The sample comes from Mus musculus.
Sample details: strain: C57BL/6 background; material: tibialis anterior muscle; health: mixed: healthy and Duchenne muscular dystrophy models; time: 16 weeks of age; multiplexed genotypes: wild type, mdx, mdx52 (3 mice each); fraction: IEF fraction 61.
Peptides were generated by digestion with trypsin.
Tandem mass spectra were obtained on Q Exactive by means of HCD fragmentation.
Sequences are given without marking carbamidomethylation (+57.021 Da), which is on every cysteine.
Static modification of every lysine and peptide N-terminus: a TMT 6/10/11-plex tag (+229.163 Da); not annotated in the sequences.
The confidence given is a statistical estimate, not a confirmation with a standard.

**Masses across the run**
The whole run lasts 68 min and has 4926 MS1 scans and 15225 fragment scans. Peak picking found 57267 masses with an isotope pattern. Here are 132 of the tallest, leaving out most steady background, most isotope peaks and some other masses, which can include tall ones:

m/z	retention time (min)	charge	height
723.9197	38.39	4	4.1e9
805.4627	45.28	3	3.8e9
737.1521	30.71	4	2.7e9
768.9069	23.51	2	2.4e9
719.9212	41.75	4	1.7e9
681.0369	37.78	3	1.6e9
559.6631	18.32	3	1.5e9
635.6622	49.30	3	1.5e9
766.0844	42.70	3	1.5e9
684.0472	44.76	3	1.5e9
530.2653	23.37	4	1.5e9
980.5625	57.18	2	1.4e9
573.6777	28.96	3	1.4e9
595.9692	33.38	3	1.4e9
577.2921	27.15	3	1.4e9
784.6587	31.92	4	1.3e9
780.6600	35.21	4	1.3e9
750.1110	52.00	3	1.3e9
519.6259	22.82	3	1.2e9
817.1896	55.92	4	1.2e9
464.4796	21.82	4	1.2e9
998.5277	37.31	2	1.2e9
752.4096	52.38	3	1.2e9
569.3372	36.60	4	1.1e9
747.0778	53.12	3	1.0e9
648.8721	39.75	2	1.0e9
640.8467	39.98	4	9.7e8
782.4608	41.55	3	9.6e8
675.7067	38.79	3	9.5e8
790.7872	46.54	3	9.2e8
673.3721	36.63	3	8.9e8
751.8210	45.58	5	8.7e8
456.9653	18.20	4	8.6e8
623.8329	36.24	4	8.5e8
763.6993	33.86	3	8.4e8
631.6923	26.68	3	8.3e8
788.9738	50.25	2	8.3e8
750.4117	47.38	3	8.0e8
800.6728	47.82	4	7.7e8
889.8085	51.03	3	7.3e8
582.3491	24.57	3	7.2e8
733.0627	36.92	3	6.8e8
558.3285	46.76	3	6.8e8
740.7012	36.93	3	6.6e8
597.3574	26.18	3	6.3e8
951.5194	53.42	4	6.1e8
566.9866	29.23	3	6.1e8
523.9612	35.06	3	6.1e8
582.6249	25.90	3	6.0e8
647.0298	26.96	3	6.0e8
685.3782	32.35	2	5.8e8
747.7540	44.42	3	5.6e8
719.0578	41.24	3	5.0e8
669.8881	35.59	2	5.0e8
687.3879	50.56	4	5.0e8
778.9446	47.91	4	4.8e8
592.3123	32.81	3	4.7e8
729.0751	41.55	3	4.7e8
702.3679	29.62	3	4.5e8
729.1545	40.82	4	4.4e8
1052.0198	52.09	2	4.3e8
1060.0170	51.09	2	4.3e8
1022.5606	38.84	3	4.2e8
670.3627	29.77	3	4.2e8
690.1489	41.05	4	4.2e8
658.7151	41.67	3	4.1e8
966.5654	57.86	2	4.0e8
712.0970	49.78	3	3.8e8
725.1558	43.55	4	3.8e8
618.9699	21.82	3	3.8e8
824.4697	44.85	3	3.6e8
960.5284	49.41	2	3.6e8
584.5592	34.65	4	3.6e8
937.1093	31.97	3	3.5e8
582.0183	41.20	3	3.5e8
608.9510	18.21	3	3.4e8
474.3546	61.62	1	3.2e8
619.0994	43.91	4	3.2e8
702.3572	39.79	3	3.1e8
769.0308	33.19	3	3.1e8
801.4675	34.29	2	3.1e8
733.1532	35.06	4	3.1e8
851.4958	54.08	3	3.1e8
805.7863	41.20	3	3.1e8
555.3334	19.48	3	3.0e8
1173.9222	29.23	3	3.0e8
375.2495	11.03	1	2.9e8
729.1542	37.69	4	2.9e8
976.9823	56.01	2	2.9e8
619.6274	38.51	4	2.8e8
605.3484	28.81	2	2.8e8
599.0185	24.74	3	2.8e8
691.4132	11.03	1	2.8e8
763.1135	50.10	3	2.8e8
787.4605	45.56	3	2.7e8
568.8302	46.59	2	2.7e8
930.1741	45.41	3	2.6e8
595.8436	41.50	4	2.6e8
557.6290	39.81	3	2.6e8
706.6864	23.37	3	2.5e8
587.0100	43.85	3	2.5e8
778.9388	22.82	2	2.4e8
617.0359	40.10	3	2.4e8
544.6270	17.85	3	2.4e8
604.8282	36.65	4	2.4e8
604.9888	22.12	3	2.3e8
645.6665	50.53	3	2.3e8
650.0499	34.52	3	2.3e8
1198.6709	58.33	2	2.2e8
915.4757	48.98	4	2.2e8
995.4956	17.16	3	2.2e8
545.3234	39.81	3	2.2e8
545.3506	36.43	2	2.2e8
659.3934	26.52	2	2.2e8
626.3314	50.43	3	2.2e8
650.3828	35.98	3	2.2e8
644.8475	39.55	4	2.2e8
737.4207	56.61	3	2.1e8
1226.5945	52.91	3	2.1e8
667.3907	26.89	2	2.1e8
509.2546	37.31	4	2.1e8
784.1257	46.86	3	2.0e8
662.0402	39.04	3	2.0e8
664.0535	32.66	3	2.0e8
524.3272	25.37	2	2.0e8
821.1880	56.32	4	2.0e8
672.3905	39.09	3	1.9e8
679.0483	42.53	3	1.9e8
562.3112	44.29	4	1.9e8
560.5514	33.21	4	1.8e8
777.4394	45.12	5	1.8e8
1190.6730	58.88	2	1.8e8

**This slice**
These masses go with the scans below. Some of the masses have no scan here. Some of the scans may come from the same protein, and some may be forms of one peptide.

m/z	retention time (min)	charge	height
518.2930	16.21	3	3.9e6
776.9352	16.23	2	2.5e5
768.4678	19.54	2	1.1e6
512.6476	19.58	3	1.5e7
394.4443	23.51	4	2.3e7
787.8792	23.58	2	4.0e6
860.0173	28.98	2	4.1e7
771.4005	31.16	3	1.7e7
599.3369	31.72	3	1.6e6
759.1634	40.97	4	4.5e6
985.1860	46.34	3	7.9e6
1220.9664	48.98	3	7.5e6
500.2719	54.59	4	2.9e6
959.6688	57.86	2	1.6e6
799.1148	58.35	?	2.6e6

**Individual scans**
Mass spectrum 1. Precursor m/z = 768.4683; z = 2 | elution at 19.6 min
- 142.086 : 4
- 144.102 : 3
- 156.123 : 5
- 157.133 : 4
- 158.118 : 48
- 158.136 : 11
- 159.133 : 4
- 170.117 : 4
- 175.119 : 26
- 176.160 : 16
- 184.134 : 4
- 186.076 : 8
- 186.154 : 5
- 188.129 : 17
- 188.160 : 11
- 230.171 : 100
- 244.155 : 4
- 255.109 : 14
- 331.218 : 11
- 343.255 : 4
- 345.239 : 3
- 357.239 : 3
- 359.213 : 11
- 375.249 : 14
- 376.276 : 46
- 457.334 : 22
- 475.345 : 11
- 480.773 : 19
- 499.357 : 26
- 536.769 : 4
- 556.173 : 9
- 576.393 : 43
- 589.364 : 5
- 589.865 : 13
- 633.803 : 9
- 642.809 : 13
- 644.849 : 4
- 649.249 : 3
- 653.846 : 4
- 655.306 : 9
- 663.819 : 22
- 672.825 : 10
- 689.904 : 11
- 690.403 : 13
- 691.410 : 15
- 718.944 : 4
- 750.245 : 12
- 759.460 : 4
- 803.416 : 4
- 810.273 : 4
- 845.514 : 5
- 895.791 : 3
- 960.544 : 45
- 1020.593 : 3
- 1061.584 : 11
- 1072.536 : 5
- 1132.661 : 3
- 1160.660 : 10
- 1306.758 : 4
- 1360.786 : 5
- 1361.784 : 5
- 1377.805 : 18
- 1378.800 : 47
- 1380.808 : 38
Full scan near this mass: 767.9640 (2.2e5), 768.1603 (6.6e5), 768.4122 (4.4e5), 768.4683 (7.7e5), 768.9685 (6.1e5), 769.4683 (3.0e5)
Match: EKEDTVK, probability 90%
Source protein: Epidermal growth factor receptor substrate 15 (Eps15, P42567)
Assignments:
- 142.086 : 4 "n/a"
- 144.102 : 3 "n/a"
- 156.123 : 5 "n/a"
- 157.133 : 4 "n/a"
- 158.118 : 48 "n/a"
- 158.136 : 11 "n/a"
- 159.133 : 4 "n/a"
- 170.117 : 4 "n/a"
- 175.119 : 26 "n/a"
- 176.160 : 16 "n/a"
- 184.134 : 4 "n/a"
- 186.076 : 8 "n/a"
- 186.154 : 5 "n/a"
- 188.129 : 17 "n/a"
- 188.160 : 11 "n/a"
- 230.171 : 100 "tag ion"
- 244.155 : 4 "n/a"
- 255.109 : 14 "n/a"
- 331.218 : 11 "a1"
- 343.255 : 4 "n/a"
- 345.239 : 3 "n/a"
- 357.239 : 3 "n/a"
- 359.213 : 11 "b1"
- 375.249 : 14 "n/a"
- 376.276 : 46 "y1"
- 457.334 : 22 "y2-H2O"
- 475.345 : 11 "y2"
- 480.773 : 19 "b4²⁺"
- 499.357 : 26 "n/a"
- 536.769 : 4 "n/a"
- 556.173 : 9 "n/a"
- 576.393 : 43 "y3"
- 589.364 : 5 "y6²⁺"
- 589.865 : 13 "n/a"
- 633.803 : 9 "n/a"
- 642.809 : 13 "n/a"
- 644.849 : 4 "n/a"
- 649.249 : 3 "n/a"
- 653.846 : 4 "n/a"
- 655.306 : 9 "n/a"
- 663.819 : 22 "n/a"
- 672.825 : 10 "n/a"
- 689.904 : 11 "n/a"
- 690.403 : 13 "n/a"
- 691.410 : 15 "n/a"
- 718.944 : 4 "n/a"
- 750.245 : 12 "n/a"
- 759.460 : 4 "precursor-H2O²⁺"
- 803.416 : 4 "n/a"
- 810.273 : 4 "n/a"
- 845.514 : 5 "b3"
- 895.791 : 3 "n/a"
- 960.544 : 45 "b4"
- 1020.593 : 3 "n/a"
- 1061.584 : 11 "b5"
- 1072.536 : 5 "n/a"
- 1132.661 : 3 "a6"
- 1160.660 : 10 "b6"
- 1306.758 : 4 "n/a"
- 1360.786 : 5 "n/a"
- 1361.784 : 5 "n/a"
- 1377.805 : 18 "n/a"
- 1378.800 : 47 "n/a"
- 1380.808 : 38 "n/a"

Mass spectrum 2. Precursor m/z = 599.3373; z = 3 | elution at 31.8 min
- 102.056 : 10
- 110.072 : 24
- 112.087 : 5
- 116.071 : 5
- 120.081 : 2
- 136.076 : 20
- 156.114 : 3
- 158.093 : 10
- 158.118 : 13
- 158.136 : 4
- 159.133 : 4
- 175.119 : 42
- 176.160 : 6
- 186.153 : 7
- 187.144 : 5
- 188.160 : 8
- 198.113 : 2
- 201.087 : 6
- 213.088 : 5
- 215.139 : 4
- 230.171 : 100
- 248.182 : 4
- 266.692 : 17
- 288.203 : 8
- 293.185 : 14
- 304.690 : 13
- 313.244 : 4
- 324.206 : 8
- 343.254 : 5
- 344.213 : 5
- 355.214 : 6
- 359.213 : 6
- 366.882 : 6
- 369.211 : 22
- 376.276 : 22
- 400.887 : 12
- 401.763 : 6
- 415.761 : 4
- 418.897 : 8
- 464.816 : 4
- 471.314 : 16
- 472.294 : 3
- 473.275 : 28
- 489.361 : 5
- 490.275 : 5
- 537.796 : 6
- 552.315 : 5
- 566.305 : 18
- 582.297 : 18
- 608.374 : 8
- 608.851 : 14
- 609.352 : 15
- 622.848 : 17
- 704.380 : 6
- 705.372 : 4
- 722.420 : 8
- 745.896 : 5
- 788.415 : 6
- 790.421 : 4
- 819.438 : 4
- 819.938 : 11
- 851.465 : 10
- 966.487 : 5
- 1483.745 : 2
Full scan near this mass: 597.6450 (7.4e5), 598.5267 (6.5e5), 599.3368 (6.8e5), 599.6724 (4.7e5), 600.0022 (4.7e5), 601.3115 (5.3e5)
Match: NKEDEGLYTIR, probability 99%
Source protein: Myomesin-1 (Myom1, Q62234)
Assignments:
- 102.056 : 10 "Imm-E"
- 110.072 : 24 "n/a"
- 112.087 : 5 "Imm-R-NH3"
- 116.071 : 5 "n/a"
- 120.081 : 2 "n/a"
- 136.076 : 20 "Imm-Y"
- 156.114 : 3 "n/a"
- 158.093 : 10 "y1-NH3"
- 158.118 : 13 "n/a"
- 158.136 : 4 "n/a"
- 159.133 : 4 "n/a"
- 175.119 : 42 "y1"
- 176.160 : 6 "n/a"
- 186.153 : 7 "n/a"
- 187.144 : 5 "n/a"
- 188.160 : 8 "n/a"
- 198.113 : 2 "n/a"
- 201.087 : 6 "n/a"
- 213.088 : 5 "n/a"
- 215.139 : 4 "n/a"
- 230.171 : 100 "tag ion"
- 248.182 : 4 "n/a"
- 266.692 : 17 "n/a"
- 288.203 : 8 "y2"
- 293.185 : 14 "n/a"
- 304.690 : 13 "n/a"
- 313.244 : 4 "n/a"
- 324.206 : 8 "n/a"
- 343.254 : 5 "n/a"
- 344.213 : 5 "b1"
- 355.214 : 6 "n/a"
- 359.213 : 6 "n/a"
- 366.882 : 6 "n/a"
- 369.211 : 22 "n/a"
- 376.276 : 22 "n/a"
- 400.887 : 12 "n/a"
- 401.763 : 6 "n/a"
- 415.761 : 4 "b3²⁺"
- 418.897 : 8 "n/a"
- 464.816 : 4 "n/a"
- 471.314 : 16 "n/a"
- 472.294 : 3 "n/a"
- 473.275 : 28 "b4²⁺"
- 489.361 : 5 "n/a"
- 490.275 : 5 "n/a"
- 537.796 : 6 "b5²⁺"
- 552.315 : 5 "y4"
- 566.305 : 18 "b6²⁺"
- 582.297 : 18 "n/a"
- 608.374 : 8 "n/a"
- 608.851 : 14 "n/a"
- 609.352 : 15 "n/a"
- 622.848 : 17 "b7²⁺"
- 704.380 : 6 "b8²⁺"
- 705.372 : 4 "n/a"
- 722.420 : 8 "y6"
- 745.896 : 5 "b9-H2O²⁺"
- 788.415 : 6 "n/a"
- 790.421 : 4 "n/a"
- 819.438 : 4 "n/a"
- 819.938 : 11 "n/a"
- 851.465 : 10 "y7"
- 966.487 : 5 "y8"
- 1483.745 : 2 "n/a"

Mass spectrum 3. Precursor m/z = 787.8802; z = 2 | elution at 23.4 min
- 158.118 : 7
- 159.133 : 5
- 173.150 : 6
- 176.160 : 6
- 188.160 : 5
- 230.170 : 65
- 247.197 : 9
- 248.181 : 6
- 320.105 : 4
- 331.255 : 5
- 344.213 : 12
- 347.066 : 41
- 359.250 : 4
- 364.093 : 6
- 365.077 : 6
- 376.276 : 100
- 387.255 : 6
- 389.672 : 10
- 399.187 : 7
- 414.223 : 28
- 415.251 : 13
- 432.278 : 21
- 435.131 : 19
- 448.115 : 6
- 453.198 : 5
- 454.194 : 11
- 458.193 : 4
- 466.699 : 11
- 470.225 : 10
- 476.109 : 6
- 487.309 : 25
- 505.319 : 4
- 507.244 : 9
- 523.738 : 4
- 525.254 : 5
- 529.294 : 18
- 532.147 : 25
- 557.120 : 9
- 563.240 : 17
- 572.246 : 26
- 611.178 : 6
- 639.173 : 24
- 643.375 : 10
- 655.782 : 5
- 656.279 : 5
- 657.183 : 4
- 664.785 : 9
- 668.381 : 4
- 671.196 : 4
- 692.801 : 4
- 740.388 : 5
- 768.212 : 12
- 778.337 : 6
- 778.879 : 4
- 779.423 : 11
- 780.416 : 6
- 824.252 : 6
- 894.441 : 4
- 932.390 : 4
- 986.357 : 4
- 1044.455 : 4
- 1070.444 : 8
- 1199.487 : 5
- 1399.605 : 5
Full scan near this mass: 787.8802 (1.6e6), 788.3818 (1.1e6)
Match: NANPNEYEK plus a calcium ion in place of two protons (+37.947 Da), site not determined, probability 90%
Source protein: Myosin-binding protein C, slow-type (Mybpc1, Q6P6L5)
Assignments:
- 158.118 : 7 "n/a"
- 159.133 : 5 "n/a"
- 173.150 : 6 "n/a"
- 176.160 : 6 "n/a"
- 188.160 : 5 "n/a"
- 230.170 : 65 "tag ion"
- 247.197 : 9 "n/a"
- 248.181 : 6 "n/a"
- 320.105 : 4 "n/a"
- 331.255 : 5 "n/a"
- 344.213 : 12 "b1"
- 347.066 : 41 "n/a"
- 359.250 : 4 "y1-NH3"
- 364.093 : 6 "n/a"
- 365.077 : 6 "n/a"
- 376.276 : 100 "y1"
- 387.255 : 6 "a2"
- 389.672 : 10 "n/a"
- 399.187 : 7 "n/a"
- 414.223 : 28 "n/a"
- 415.251 : 13 "b2"
- 432.278 : 21 "n/a"
- 435.131 : 19 "n/a"
- 448.115 : 6 "n/a"
- 453.198 : 5 "n/a"
- 454.194 : 11 "n/a"
- 458.193 : 4 "n/a"
- 466.699 : 11 "y5-NH3²⁺"
- 470.225 : 10 "n/a"
- 476.109 : 6 "n/a"
- 487.309 : 25 "y2-H2O"
- 505.319 : 4 "y2"
- 507.244 : 9 "n/a"
- 523.738 : 4 "y6²⁺"
- 525.254 : 5 "n/a"
- 529.294 : 18 "b3"
- 532.147 : 25 "n/a"
- 557.120 : 9 "n/a"
- 563.240 : 17 "n/a"
- 572.246 : 26 "y7-NH3²⁺"
- 611.178 : 6 "n/a"
- 639.173 : 24 "n/a"
- 643.375 : 10 "n/a"
- 655.782 : 5 "n/a"
- 656.279 : 5 "n/a"
- 657.183 : 4 "n/a"
- 664.785 : 9 "n/a"
- 668.381 : 4 "y3"
- 671.196 : 4 "int PNE(ca)YE"
- 692.801 : 4 "n/a"
- 740.388 : 5 "b5"
- 768.212 : 12 "n/a"
- 778.337 : 6 "n/a"
- 778.879 : 4 "precursor-H2O²⁺"
- 779.423 : 11 "n/a"
- 780.416 : 6 "n/a"
- 824.252 : 6 "n/a"
- 894.441 : 4 "n/a"
- 932.390 : 4 "y5-NH3"
- 986.357 : 4 "n/a"
- 1044.455 : 4 "n/a"
- 1070.444 : 8 "b7"
- 1199.487 : 5 "b8"
- 1399.605 : 5 "n/a"

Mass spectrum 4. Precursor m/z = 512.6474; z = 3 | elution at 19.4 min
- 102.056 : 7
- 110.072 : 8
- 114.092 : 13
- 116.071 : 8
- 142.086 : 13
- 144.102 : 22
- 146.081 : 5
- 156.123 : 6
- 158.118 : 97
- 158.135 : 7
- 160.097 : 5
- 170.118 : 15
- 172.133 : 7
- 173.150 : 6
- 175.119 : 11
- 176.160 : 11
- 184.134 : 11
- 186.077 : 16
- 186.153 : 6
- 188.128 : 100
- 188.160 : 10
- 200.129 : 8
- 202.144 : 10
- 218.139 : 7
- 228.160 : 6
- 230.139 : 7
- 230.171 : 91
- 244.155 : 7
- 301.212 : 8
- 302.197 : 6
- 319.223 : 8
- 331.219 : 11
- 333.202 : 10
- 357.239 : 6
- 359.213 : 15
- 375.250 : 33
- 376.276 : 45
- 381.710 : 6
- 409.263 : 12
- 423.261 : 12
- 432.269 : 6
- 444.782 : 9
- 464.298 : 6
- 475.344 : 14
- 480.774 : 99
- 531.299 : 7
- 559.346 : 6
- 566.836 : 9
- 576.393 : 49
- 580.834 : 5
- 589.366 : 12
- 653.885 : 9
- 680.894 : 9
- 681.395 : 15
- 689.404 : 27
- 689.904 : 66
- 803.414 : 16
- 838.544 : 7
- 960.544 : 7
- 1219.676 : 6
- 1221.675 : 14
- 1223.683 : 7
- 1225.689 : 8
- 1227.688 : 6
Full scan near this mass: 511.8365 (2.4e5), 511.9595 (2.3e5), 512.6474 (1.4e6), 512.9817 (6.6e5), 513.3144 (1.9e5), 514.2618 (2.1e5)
Same neutral mass as scan 1, in a different charge state and at about the same time. Shared peaks include that scan's b1, b4, b4²⁺, y1, y2, y3 and y6²⁺.
Match: EKEDTVK, probability 95%
Source protein: Epidermal growth factor receptor substrate 15 (Eps15, P42567)
Assignments:
- 102.056 : 7 "Imm-E"
- 110.072 : 8 "n/a"
- 114.092 : 13 "n/a"
- 116.071 : 8 "n/a"
- 142.086 : 13 "n/a"
- 144.102 : 22 "n/a"
- 146.081 : 5 "n/a"
- 156.123 : 6 "n/a"
- 158.118 : 97 "n/a"
- 158.135 : 7 "n/a"
- 160.097 : 5 "n/a"
- 170.118 : 15 "n/a"
- 172.133 : 7 "n/a"
- 173.150 : 6 "n/a"
- 175.119 : 11 "n/a"
- 176.160 : 11 "n/a"
- 184.134 : 11 "n/a"
- 186.077 : 16 "n/a"
- 186.153 : 6 "n/a"
- 188.128 : 100 "n/a"
- 188.160 : 10 "n/a"
- 200.129 : 8 "n/a"
- 202.144 : 10 "n/a"
- 218.139 : 7 "n/a"
- 228.160 : 6 "n/a"
- 230.139 : 7 "n/a"
- 230.171 : 91 "tag ion"
- 244.155 : 7 "n/a"
- 301.212 : 8 "n/a"
- 302.197 : 6 "n/a"
- 319.223 : 8 "n/a"
- 331.219 : 11 "a1"
- 333.202 : 10 "n/a"
- 357.239 : 6 "n/a"
- 359.213 : 15 "b1"
- 375.250 : 33 "n/a"
- 376.276 : 45 "y1"
- 381.710 : 6 "n/a"
- 409.263 : 12 "n/a"
- 423.261 : 12 "b3²⁺"
- 432.269 : 6 "n/a"
- 444.782 : 9 "n/a"
- 464.298 : 6 "n/a"
- 475.344 : 14 "y2"
- 480.774 : 99 "b4²⁺"
- 531.299 : 7 "b5²⁺"
- 559.346 : 6 "n/a"
- 566.836 : 9 "n/a"
- 576.393 : 49 "y3"
- 580.834 : 5 "b6²⁺"
- 589.366 : 12 "y6²⁺"
- 653.885 : 9 "n/a"
- 680.894 : 9 "n/a"
- 681.395 : 15 "n/a"
- 689.404 : 27 "n/a"
- 689.904 : 66 "n/a"
- 803.414 : 16 "n/a"
- 838.544 : 7 "n/a"
- 960.544 : 7 "b4"
- 1219.676 : 6 "n/a"
- 1221.675 : 14 "n/a"
- 1223.683 : 7 "n/a"
- 1225.689 : 8 "n/a"
- 1227.688 : 6 "n/a"

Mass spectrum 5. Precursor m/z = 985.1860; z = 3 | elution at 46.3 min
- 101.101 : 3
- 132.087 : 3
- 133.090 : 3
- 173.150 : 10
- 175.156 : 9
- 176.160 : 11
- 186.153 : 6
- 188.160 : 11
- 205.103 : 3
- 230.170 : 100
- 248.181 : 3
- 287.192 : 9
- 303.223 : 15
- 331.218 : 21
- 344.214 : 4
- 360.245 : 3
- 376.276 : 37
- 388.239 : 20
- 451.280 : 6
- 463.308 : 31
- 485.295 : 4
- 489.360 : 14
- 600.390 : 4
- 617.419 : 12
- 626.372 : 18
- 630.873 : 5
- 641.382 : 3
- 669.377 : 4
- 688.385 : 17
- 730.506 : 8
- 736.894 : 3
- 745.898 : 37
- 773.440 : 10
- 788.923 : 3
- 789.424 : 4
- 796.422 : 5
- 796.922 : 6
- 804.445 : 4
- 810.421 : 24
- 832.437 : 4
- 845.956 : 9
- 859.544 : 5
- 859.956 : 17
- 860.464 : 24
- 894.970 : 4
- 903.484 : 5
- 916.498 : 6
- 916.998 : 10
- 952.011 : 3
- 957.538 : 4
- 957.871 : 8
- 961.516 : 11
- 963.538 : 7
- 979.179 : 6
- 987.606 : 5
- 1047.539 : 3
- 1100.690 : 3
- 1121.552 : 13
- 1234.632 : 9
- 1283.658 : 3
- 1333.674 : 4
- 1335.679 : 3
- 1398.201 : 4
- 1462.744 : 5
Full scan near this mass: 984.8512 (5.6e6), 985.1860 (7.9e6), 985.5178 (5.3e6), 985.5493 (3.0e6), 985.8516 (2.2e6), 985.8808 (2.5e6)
Match: TGPPSYAKDDEVICTSFYSK at M+1, probability 99%
Source protein: Laminin subunit alpha-2 (Lama2, Q60675)
Assignments:
- 101.101 : 3 "n/a"
- 132.087 : 3 "n/a"
- 133.090 : 3 "n/a"
- 173.150 : 10 "n/a"
- 175.156 : 9 "n/a"
- 176.160 : 11 "n/a"
- 186.153 : 6 "n/a"
- 188.160 : 11 "n/a"
- 205.103 : 3 "n/a"
- 230.170 : 100 "tag ion"
- 248.181 : 3 "n/a"
- 287.192 : 9 "n/a"
- 303.223 : 15 "a1"
- 331.218 : 21 "b1"
- 344.214 : 4 "n/a"
- 360.245 : 3 "a2"
- 376.276 : 37 "y1"
- 388.239 : 20 "b2"
- 451.280 : 6 "n/a"
- 463.308 : 31 "y2"
- 485.295 : 4 "b3"
- 489.360 : 14 "n/a"
- 600.390 : 4 "n/a"
- 617.419 : 12 "n/a"
- 626.372 : 18 "y3"
- 630.873 : 5 "b8²⁺"
- 641.382 : 3 "a5"
- 669.377 : 4 "b5"
- 688.385 : 17 "b9²⁺"
- 730.506 : 8 "n/a"
- 736.894 : 3 "b10-H2O²⁺"
- 745.898 : 37 "b10²⁺"
- 773.440 : 10 "y4"
- 788.923 : 3 "n/a"
- 789.424 : 4 "n/a"
- 796.422 : 5 "n/a"
- 796.922 : 6 "n/a"
- 804.445 : 4 "a6"
- 810.421 : 24 "b11²⁺"
- 832.437 : 4 "b6"
- 845.956 : 9 "n/a"
- 859.544 : 5 "n/a"
- 859.956 : 17 "b12²⁺"
- 860.464 : 24 "b12²⁺ M+1"
- 894.970 : 4 "n/a"
- 903.484 : 5 "b7"
- 916.498 : 6 "b13²⁺"
- 916.998 : 10 "b13²⁺ M+1"
- 952.011 : 3 "n/a"
- 957.538 : 4 "n/a"
- 957.871 : 8 "n/a"
- 961.516 : 11 "y6"
- 963.538 : 7 "n/a"
- 979.179 : 6 "precursor-NH3³⁺"
- 987.606 : 5 "n/a"
- 1047.539 : 3 "n/a"
- 1100.690 : 3 "n/a"
- 1121.552 : 13 "y7"
- 1234.632 : 9 "y8"
- 1283.658 : 3 "n/a"
- 1333.674 : 4 "n/a"
- 1335.679 : 3 "n/a"
- 1398.201 : 4 "n/a"
- 1462.744 : 5 "y10"

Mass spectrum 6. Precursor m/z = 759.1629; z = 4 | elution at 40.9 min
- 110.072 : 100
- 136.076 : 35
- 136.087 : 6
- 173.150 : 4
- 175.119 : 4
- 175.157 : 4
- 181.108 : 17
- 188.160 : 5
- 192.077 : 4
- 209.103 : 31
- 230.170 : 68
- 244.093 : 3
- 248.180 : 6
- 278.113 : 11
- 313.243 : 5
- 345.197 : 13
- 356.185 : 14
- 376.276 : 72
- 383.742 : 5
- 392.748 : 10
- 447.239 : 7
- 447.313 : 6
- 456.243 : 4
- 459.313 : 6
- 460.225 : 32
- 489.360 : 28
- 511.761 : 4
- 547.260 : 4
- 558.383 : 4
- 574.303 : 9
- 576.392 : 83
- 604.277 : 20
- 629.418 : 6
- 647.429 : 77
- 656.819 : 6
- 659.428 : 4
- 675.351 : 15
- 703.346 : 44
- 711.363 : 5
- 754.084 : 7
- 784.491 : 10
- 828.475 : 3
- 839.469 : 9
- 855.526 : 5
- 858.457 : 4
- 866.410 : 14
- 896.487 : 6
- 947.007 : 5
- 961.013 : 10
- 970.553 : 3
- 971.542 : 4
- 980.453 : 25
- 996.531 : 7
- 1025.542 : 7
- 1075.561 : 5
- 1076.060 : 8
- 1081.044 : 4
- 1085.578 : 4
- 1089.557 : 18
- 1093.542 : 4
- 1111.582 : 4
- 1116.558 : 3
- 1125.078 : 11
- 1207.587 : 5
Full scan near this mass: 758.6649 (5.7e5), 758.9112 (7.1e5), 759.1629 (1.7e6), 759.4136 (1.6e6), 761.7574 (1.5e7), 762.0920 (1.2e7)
Match: DDSGVYNINLKNEAGEAHASIK at M+1, probability 99%
Source protein: Myosin-binding protein C, slow-type (Mybpc1, Q6P6L5)
Assignments:
- 110.072 : 100 "Imm-H"
- 136.076 : 35 "Imm-Y"
- 136.087 : 6 "n/a"
- 173.150 : 4 "n/a"
- 175.119 : 4 "n/a"
- 175.157 : 4 "n/a"
- 181.108 : 17 "int AH-CO"
- 188.160 : 5 "n/a"
- 192.077 : 4 "n/a"
- 209.103 : 31 "int AH"
- 230.170 : 68 "tag ion"
- 244.093 : 3 "int NE"
- 248.180 : 6 "n/a"
- 278.113 : 11 "int YN"
- 313.243 : 5 "n/a"
- 345.197 : 13 "b1"
- 356.185 : 14 "n/a"
- 376.276 : 72 "y1"
- 383.742 : 5 "y5-H2O²⁺"
- 392.748 : 10 "y5²⁺"
- 447.239 : 7 "n/a"
- 447.313 : 6 "n/a"
- 456.243 : 4 "n/a"
- 459.313 : 6 "n/a"
- 460.225 : 32 "b2"
- 489.360 : 28 "y2"
- 511.761 : 4 "n/a"
- 547.260 : 4 "b3"
- 558.383 : 4 "y3-H2O"
- 574.303 : 9 "n/a"
- 576.392 : 83 "y3"
- 604.277 : 20 "b4"
- 629.418 : 6 "y4-H2O"
- 647.429 : 77 "y4"
- 656.819 : 6 "n/a"
- 659.428 : 4 "n/a"
- 675.351 : 15 "a5"
- 703.346 : 44 "b5"
- 711.363 : 5 "n/a"
- 754.084 : 7 "n/a"
- 784.491 : 10 "y5"
- 828.475 : 3 "n/a"
- 839.469 : 9 "b11²⁺"
- 855.526 : 5 "y6"
- 858.457 : 4 "n/a"
- 866.410 : 14 "b6"
- 896.487 : 6 "b12²⁺"
- 947.007 : 5 "n/a"
- 961.013 : 10 "b13²⁺"
- 970.553 : 3 "y14²⁺"
- 971.542 : 4 "n/a"
- 980.453 : 25 "b7"
- 996.531 : 7 "b14²⁺"
- 1025.542 : 7 "n/a"
- 1075.561 : 5 "n/a"
- 1076.060 : 8 "n/a"
- 1081.044 : 4 "b16-NH3²⁺"
- 1085.578 : 4 "n/a"
- 1089.557 : 18 "b16²⁺"
- 1093.542 : 4 "b8"
- 1111.582 : 4 "n/a"
- 1116.558 : 3 "b17-NH3²⁺"
- 1125.078 : 11 "b17²⁺"
- 1207.587 : 5 "b9"

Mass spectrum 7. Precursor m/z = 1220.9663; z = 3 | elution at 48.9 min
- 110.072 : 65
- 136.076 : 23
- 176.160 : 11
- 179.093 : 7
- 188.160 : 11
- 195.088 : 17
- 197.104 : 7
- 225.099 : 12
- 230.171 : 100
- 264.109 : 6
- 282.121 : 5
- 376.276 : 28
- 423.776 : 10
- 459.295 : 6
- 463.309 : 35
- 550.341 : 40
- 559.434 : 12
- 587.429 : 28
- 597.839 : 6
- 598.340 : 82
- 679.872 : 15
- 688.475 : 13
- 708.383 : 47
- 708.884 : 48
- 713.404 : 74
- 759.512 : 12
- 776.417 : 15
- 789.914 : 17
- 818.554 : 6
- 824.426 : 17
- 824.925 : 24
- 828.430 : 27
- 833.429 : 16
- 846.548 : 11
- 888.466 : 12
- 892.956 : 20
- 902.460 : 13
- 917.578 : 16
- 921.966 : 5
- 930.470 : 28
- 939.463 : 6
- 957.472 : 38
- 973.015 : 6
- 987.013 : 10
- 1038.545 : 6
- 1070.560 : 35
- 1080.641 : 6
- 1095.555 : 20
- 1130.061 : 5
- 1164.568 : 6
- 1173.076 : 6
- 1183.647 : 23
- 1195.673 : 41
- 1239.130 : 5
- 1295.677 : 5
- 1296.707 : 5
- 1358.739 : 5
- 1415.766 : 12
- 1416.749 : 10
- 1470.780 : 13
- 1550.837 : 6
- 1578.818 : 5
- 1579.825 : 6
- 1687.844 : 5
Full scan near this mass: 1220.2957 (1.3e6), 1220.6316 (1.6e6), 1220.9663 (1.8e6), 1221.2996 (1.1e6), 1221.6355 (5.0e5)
Match: KTASAYDYGYSHGLTDSSLLLEDYSSK at M+2, probability 99%
Source protein: Myomesin-1 (Myom1, Q62234)
Assignments:
- 110.072 : 65 "Imm-H"
- 136.076 : 23 "Imm-Y"
- 176.160 : 11 "n/a"
- 179.093 : 7 "n/a"
- 188.160 : 11 "n/a"
- 195.088 : 17 "int HG"
- 197.104 : 7 "int SH-CO"
- 225.099 : 12 "int SH"
- 230.171 : 100 "tag ion"
- 264.109 : 6 "int SHG-H2O"
- 282.121 : 5 "int SHG"
- 376.276 : 28 "y1"
- 423.776 : 10 "b4²⁺"
- 459.295 : 6 "b5²⁺"
- 463.309 : 35 "y2"
- 550.341 : 40 "y3"
- 559.434 : 12 "a1"
- 587.429 : 28 "b1"
- 597.839 : 6 "n/a"
- 598.340 : 82 "b7²⁺"
- 679.872 : 15 "b8²⁺"
- 688.475 : 13 "b2"
- 708.383 : 47 "b9²⁺"
- 708.884 : 48 "b9²⁺ M+1"
- 713.404 : 74 "y4"
- 759.512 : 12 "b3"
- 776.417 : 15 "n/a"
- 789.914 : 17 "b10²⁺"
- 818.554 : 6 "a4"
- 824.426 : 17 "b11-H2O²⁺"
- 824.925 : 24 "b11-NH3²⁺"
- 828.430 : 27 "y5"
- 833.429 : 16 "b11²⁺"
- 846.548 : 11 "b4"
- 888.466 : 12 "n/a"
- 892.956 : 20 "b12-H2O²⁺"
- 902.460 : 13 "n/a"
- 917.578 : 16 "b5"
- 921.966 : 5 "b13-NH3²⁺"
- 930.470 : 28 "b13²⁺"
- 939.463 : 6 "y6-H2O"
- 957.472 : 38 "y6"
- 973.015 : 6 "n/a"
- 987.013 : 10 "b14²⁺"
- 1038.545 : 6 "n/a"
- 1070.560 : 35 "y7"
- 1080.641 : 6 "b6"
- 1095.555 : 20 "n/a"
- 1130.061 : 5 "b17-NH3²⁺"
- 1164.568 : 6 "n/a"
- 1173.076 : 6 "b18-H2O²⁺"
- 1183.647 : 23 "y8"
- 1195.673 : 41 "b7"
- 1239.130 : 5 "n/a"
- 1295.677 : 5 "n/a"
- 1296.707 : 5 "n/a"
- 1358.739 : 5 "b8"
- 1415.766 : 12 "b9"
- 1416.749 : 10 "n/a"
- 1470.780 : 13 "y11"
- 1550.837 : 6 "a10"
- 1578.818 : 5 "b10"
- 1579.825 : 6 "b10 M+1"
- 1687.844 : 5 "n/a"

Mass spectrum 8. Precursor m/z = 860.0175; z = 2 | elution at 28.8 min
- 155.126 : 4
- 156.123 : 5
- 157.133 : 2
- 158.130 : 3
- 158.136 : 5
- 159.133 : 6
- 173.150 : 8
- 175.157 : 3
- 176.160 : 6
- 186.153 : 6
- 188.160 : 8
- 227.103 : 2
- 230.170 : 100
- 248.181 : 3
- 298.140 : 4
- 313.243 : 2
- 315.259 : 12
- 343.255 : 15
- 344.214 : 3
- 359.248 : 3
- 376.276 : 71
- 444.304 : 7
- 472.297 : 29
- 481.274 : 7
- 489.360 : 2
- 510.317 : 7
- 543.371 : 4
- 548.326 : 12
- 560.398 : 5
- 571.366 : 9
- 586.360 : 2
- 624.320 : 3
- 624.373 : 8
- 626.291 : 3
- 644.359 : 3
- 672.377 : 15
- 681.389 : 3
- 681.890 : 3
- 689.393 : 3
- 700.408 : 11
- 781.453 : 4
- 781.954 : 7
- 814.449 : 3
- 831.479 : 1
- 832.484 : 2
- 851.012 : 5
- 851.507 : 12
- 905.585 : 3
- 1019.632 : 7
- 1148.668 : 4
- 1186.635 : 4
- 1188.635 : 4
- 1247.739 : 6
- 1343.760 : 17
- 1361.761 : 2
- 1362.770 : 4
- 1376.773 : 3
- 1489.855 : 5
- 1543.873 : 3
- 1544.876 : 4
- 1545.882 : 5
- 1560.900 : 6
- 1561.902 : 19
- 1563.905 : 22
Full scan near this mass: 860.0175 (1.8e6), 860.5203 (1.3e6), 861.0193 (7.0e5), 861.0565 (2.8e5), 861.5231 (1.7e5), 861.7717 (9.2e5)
Match: LEVENKGDK, probability 99%
Source protein: Myomesin-1 (Myom1, Q62234)
Assignments:
- 155.126 : 4 "n/a"
- 156.123 : 5 "n/a"
- 157.133 : 2 "n/a"
- 158.130 : 3 "n/a"
- 158.136 : 5 "n/a"
- 159.133 : 6 "n/a"
- 173.150 : 8 "n/a"
- 175.157 : 3 "n/a"
- 176.160 : 6 "n/a"
- 186.153 : 6 "n/a"
- 188.160 : 8 "n/a"
- 227.103 : 2 "n/a"
- 230.170 : 100 "tag ion"
- 248.181 : 3 "n/a"
- 298.140 : 4 "n/a"
- 313.243 : 2 "n/a"
- 315.259 : 12 "a1"
- 343.255 : 15 "b1"
- 344.214 : 3 "n/a"
- 359.248 : 3 "y1-NH3"
- 376.276 : 71 "y1"
- 444.304 : 7 "a2"
- 472.297 : 29 "b2"
- 481.274 : 7 "n/a"
- 489.360 : 2 "n/a"
- 510.317 : 7 "y5²⁺"
- 543.371 : 4 "a3"
- 548.326 : 12 "y3"
- 560.398 : 5 "n/a"
- 571.366 : 9 "b3"
- 586.360 : 2 "b6²⁺"
- 624.320 : 3 "n/a"
- 624.373 : 8 "y7²⁺"
- 626.291 : 3 "n/a"
- 644.359 : 3 "int NKGD"
- 672.377 : 15 "b8²⁺"
- 681.389 : 3 "n/a"
- 681.890 : 3 "n/a"
- 689.393 : 3 "n/a"
- 700.408 : 11 "b4"
- 781.453 : 4 "n/a"
- 781.954 : 7 "n/a"
- 814.449 : 3 "b5"
- 831.479 : 1 "n/a"
- 832.484 : 2 "n/a"
- 851.012 : 5 "precursor-H2O²⁺"
- 851.507 : 12 "precursor-NH3²⁺"
- 905.585 : 3 "y4"
- 1019.632 : 7 "y5"
- 1148.668 : 4 "y6"
- 1186.635 : 4 "n/a"
- 1188.635 : 4 "n/a"
- 1247.739 : 6 "y7"
- 1343.760 : 17 "b8"
- 1361.761 : 2 "n/a"
- 1362.770 : 4 "n/a"
- 1376.773 : 3 "y8"
- 1489.855 : 5 "n/a"
- 1543.873 : 3 "n/a"
- 1544.876 : 4 "n/a"
- 1545.882 : 5 "n/a"
- 1560.900 : 6 "n/a"
- 1561.902 : 19 "n/a"
- 1563.905 : 22 "n/a"

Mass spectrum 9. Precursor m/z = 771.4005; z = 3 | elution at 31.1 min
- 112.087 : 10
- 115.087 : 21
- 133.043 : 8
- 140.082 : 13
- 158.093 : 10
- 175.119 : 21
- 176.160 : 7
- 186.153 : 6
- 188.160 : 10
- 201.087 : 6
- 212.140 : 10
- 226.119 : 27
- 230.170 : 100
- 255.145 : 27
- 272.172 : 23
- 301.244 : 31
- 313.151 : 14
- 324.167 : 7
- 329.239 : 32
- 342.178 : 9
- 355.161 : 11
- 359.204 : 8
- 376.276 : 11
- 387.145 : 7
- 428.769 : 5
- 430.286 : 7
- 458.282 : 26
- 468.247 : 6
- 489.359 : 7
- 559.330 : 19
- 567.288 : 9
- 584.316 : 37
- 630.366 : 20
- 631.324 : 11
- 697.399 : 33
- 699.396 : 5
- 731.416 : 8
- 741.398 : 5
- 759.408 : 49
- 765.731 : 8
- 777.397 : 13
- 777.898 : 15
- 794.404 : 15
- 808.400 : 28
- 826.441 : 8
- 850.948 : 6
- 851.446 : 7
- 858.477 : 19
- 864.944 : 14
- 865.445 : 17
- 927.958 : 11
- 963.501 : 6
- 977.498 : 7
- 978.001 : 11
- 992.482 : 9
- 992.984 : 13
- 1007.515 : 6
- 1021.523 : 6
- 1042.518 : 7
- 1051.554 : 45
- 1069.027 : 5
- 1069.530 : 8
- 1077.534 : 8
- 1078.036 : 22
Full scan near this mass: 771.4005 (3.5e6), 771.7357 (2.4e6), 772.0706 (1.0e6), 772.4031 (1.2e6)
Match: VETAEVCSRPQELPQSPR, probability 99%
Source protein: Ubiquitin carboxyl-terminal hydrolase MINDY-1 (Mindy1, Q76LS9)
Assignments:
- 112.087 : 10 "Imm-R-NH3"
- 115.087 : 21 "n/a"
- 133.043 : 8 "Imm-C(cam)"
- 140.082 : 13 "n/a"
- 158.093 : 10 "y1-NH3"
- 175.119 : 21 "y1"
- 176.160 : 7 "n/a"
- 186.153 : 6 "n/a"
- 188.160 : 10 "n/a"
- 201.087 : 6 "int AE"
- 212.140 : 10 "n/a"
- 226.119 : 27 "int PQ"
- 230.170 : 100 "tag ion"
- 255.145 : 27 "y2-NH3"
- 272.172 : 23 "y2"
- 301.244 : 31 "a1"
- 313.151 : 14 "int PQS"
- 324.167 : 7 "n/a"
- 329.239 : 32 "b1"
- 342.178 : 9 "y3-NH3"
- 355.161 : 11 "int PQE"
- 359.204 : 8 "y3"
- 376.276 : 11 "n/a"
- 387.145 : 7 "n/a"
- 428.769 : 5 "n/a"
- 430.286 : 7 "a2"
- 458.282 : 26 "b2"
- 468.247 : 6 "int PQEL"
- 489.359 : 7 "n/a"
- 559.330 : 19 "b3"
- 567.288 : 9 "y5-NH3"
- 584.316 : 37 "y5"
- 630.366 : 20 "b4"
- 631.324 : 11 "b9²⁺"
- 697.399 : 33 "y6"
- 699.396 : 5 "n/a"
- 731.416 : 8 "a5"
- 741.398 : 5 "b5-H2O"
- 759.408 : 49 "b5"
- 765.731 : 8 "precursor-NH3³⁺"
- 777.397 : 13 "y13²⁺"
- 777.898 : 15 "y13²⁺ M+1"
- 794.404 : 15 "n/a"
- 808.400 : 28 "b12²⁺"
- 826.441 : 8 "y7"
- 850.948 : 6 "n/a"
- 851.446 : 7 "n/a"
- 858.477 : 19 "b6"
- 864.944 : 14 "b13²⁺"
- 865.445 : 17 "b13²⁺ M+1"
- 927.958 : 11 "y16²⁺"
- 963.501 : 6 "n/a"
- 977.498 : 7 "b15²⁺"
- 978.001 : 11 "b15²⁺ M+1"
- 992.482 : 9 "y17²⁺"
- 992.984 : 13 "y17²⁺ M+1"
- 1007.515 : 6 "n/a"
- 1021.523 : 6 "n/a"
- 1042.518 : 7 "n/a"
- 1051.554 : 45 "y9"
- 1069.027 : 5 "n/a"
- 1069.530 : 8 "n/a"
- 1077.534 : 8 "n/a"
- 1078.036 : 22 "n/a"

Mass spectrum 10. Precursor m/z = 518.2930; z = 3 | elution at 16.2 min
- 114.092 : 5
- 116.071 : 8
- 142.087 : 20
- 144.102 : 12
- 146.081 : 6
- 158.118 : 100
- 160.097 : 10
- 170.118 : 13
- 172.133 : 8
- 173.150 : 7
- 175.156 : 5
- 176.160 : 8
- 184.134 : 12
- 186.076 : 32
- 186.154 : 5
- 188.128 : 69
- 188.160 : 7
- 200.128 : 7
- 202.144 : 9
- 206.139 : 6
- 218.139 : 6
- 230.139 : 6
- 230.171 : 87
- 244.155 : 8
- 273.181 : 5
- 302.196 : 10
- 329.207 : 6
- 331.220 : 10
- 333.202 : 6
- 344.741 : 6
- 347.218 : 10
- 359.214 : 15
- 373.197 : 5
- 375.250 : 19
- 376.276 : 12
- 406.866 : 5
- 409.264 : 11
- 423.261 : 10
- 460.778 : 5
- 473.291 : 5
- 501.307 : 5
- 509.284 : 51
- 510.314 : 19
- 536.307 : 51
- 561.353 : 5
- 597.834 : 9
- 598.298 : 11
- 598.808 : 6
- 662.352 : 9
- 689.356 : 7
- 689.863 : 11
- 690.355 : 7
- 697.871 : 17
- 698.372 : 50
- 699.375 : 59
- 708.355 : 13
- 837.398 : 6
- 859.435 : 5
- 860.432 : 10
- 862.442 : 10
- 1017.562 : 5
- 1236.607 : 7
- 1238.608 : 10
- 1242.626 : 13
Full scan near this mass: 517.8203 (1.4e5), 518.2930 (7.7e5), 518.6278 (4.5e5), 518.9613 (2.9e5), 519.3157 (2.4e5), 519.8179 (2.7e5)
Match: EKEGDCK, probability 98%
Source protein: Laminin subunit alpha-2 (Lama2, Q60675)
Assignments:
- 114.092 : 5 "n/a"
- 116.071 : 8 "n/a"
- 142.087 : 20 "n/a"
- 144.102 : 12 "n/a"
- 146.081 : 6 "n/a"
- 158.118 : 100 "n/a"
- 160.097 : 10 "n/a"
- 170.118 : 13 "n/a"
- 172.133 : 8 "n/a"
- 173.150 : 7 "n/a"
- 175.156 : 5 "n/a"
- 176.160 : 8 "n/a"
- 184.134 : 12 "n/a"
- 186.076 : 32 "n/a"
- 186.154 : 5 "n/a"
- 188.128 : 69 "n/a"
- 188.160 : 7 "n/a"
- 200.128 : 7 "n/a"
- 202.144 : 9 "n/a"
- 206.139 : 6 "n/a"
- 218.139 : 6 "n/a"
- 230.139 : 6 "n/a"
- 230.171 : 87 "tag ion"
- 244.155 : 8 "n/a"
- 273.181 : 5 "n/a"
- 302.196 : 10 "n/a"
- 329.207 : 6 "n/a"
- 331.220 : 10 "a1"
- 333.202 : 6 "n/a"
- 344.741 : 6 "n/a"
- 347.218 : 10 "n/a"
- 359.214 : 15 "b1"
- 373.197 : 5 "n/a"
- 375.250 : 19 "n/a"
- 376.276 : 12 "y1"
- 406.866 : 5 "n/a"
- 409.264 : 11 "n/a"
- 423.261 : 10 "b3²⁺"
- 460.778 : 5 "n/a"
- 473.291 : 5 "n/a"
- 501.307 : 5 "n/a"
- 509.284 : 51 "b5²⁺"
- 510.314 : 19 "n/a"
- 536.307 : 51 "y2"
- 561.353 : 5 "n/a"
- 597.834 : 9 "y6²⁺"
- 598.298 : 11 "n/a"
- 598.808 : 6 "n/a"
- 662.352 : 9 "n/a"
- 689.356 : 7 "n/a"
- 689.863 : 11 "n/a"
- 690.355 : 7 "n/a"
- 697.871 : 17 "n/a"
- 698.372 : 50 "n/a"
- 699.375 : 59 "n/a"
- 708.355 : 13 "y4"
- 837.398 : 6 "y5"
- 859.435 : 5 "n/a"
- 860.432 : 10 "n/a"
- 862.442 : 10 "n/a"
- 1017.562 : 5 "b5"
- 1236.607 : 7 "n/a"
- 1238.608 : 10 "n/a"
- 1242.626 : 13 "n/a"

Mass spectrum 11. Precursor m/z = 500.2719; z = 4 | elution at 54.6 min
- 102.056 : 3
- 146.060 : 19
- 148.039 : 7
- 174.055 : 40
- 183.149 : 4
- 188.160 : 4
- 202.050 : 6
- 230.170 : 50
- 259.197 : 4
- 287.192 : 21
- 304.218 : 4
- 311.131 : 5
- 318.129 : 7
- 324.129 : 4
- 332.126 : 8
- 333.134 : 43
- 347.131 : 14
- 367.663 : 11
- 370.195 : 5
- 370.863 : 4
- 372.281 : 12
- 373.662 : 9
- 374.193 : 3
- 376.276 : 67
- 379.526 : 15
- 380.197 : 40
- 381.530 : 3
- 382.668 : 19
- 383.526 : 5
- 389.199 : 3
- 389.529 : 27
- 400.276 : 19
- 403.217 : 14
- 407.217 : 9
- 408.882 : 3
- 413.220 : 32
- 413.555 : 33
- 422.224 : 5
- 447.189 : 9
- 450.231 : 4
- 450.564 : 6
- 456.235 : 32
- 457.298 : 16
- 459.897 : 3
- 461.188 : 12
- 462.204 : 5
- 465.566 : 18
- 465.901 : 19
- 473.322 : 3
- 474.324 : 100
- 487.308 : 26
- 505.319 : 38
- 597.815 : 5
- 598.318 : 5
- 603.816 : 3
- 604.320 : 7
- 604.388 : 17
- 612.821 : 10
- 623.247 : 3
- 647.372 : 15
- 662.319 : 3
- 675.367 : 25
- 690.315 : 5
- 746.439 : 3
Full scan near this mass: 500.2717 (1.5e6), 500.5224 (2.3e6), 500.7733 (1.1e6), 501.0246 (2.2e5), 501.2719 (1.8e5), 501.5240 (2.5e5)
Match: unidentified

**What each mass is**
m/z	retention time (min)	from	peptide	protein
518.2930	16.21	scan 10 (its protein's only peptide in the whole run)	EKEGDCK	Lama2 (rests on one peptide)
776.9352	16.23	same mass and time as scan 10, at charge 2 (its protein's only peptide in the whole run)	EKEGDCK	Lama2 (rests on one peptide)
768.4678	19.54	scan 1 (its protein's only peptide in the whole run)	EKEDTVK	Eps15 (rests on one peptide)
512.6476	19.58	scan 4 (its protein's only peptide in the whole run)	EKEDTVK	Eps15 (rests on one peptide)
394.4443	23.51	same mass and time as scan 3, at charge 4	NANPNEYEK + a calcium ion in place of two protons (+37.947 Da) (site open)	Mybpc1
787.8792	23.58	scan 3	NANPNEYEK and a calcium ion in place of two protons (+37.947 Da), position not fixed by the fragments	Mybpc1
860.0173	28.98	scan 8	LEVENKGDK	Myom1
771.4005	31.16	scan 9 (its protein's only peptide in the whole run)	VETAEVCSRPQELPQSPR	Mindy1 (rests on one peptide)
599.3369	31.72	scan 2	NKEDEGLYTIR	Myom1
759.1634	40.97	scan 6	DDSGVYNINLKNEAGEAHASIK at M+1	Mybpc1
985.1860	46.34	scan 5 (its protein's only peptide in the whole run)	TGPPSYAKDDEVICTSFYSK at M+1	Lama2 (rests on one peptide)
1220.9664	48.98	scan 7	KTASAYDYGYSHGLTDSSLLLEDYSSK at M+2	Myom1
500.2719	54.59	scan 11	not assigned	-
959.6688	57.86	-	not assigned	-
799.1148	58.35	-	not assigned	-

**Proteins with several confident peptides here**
- Scans 2, 7 and 8: 3 peptides of Myomesin-1 (Myom1, Q62234). These scans cover residues 96-122, 453-463 and 1166-1174 of its 1667 residues.
- Scans 3 and 6: 2 peptides of Myosin-binding protein C, slow-type (Mybpc1, Q6P6L5). These scans cover residues 217-225 and 593-614 of its 1124 residues.
- Scans 5 and 10: 2 peptides of Laminin subunit alpha-2 (Lama2, Q60675). These scans cover residues 182-201 and 2316-2322 of its 3118 residues.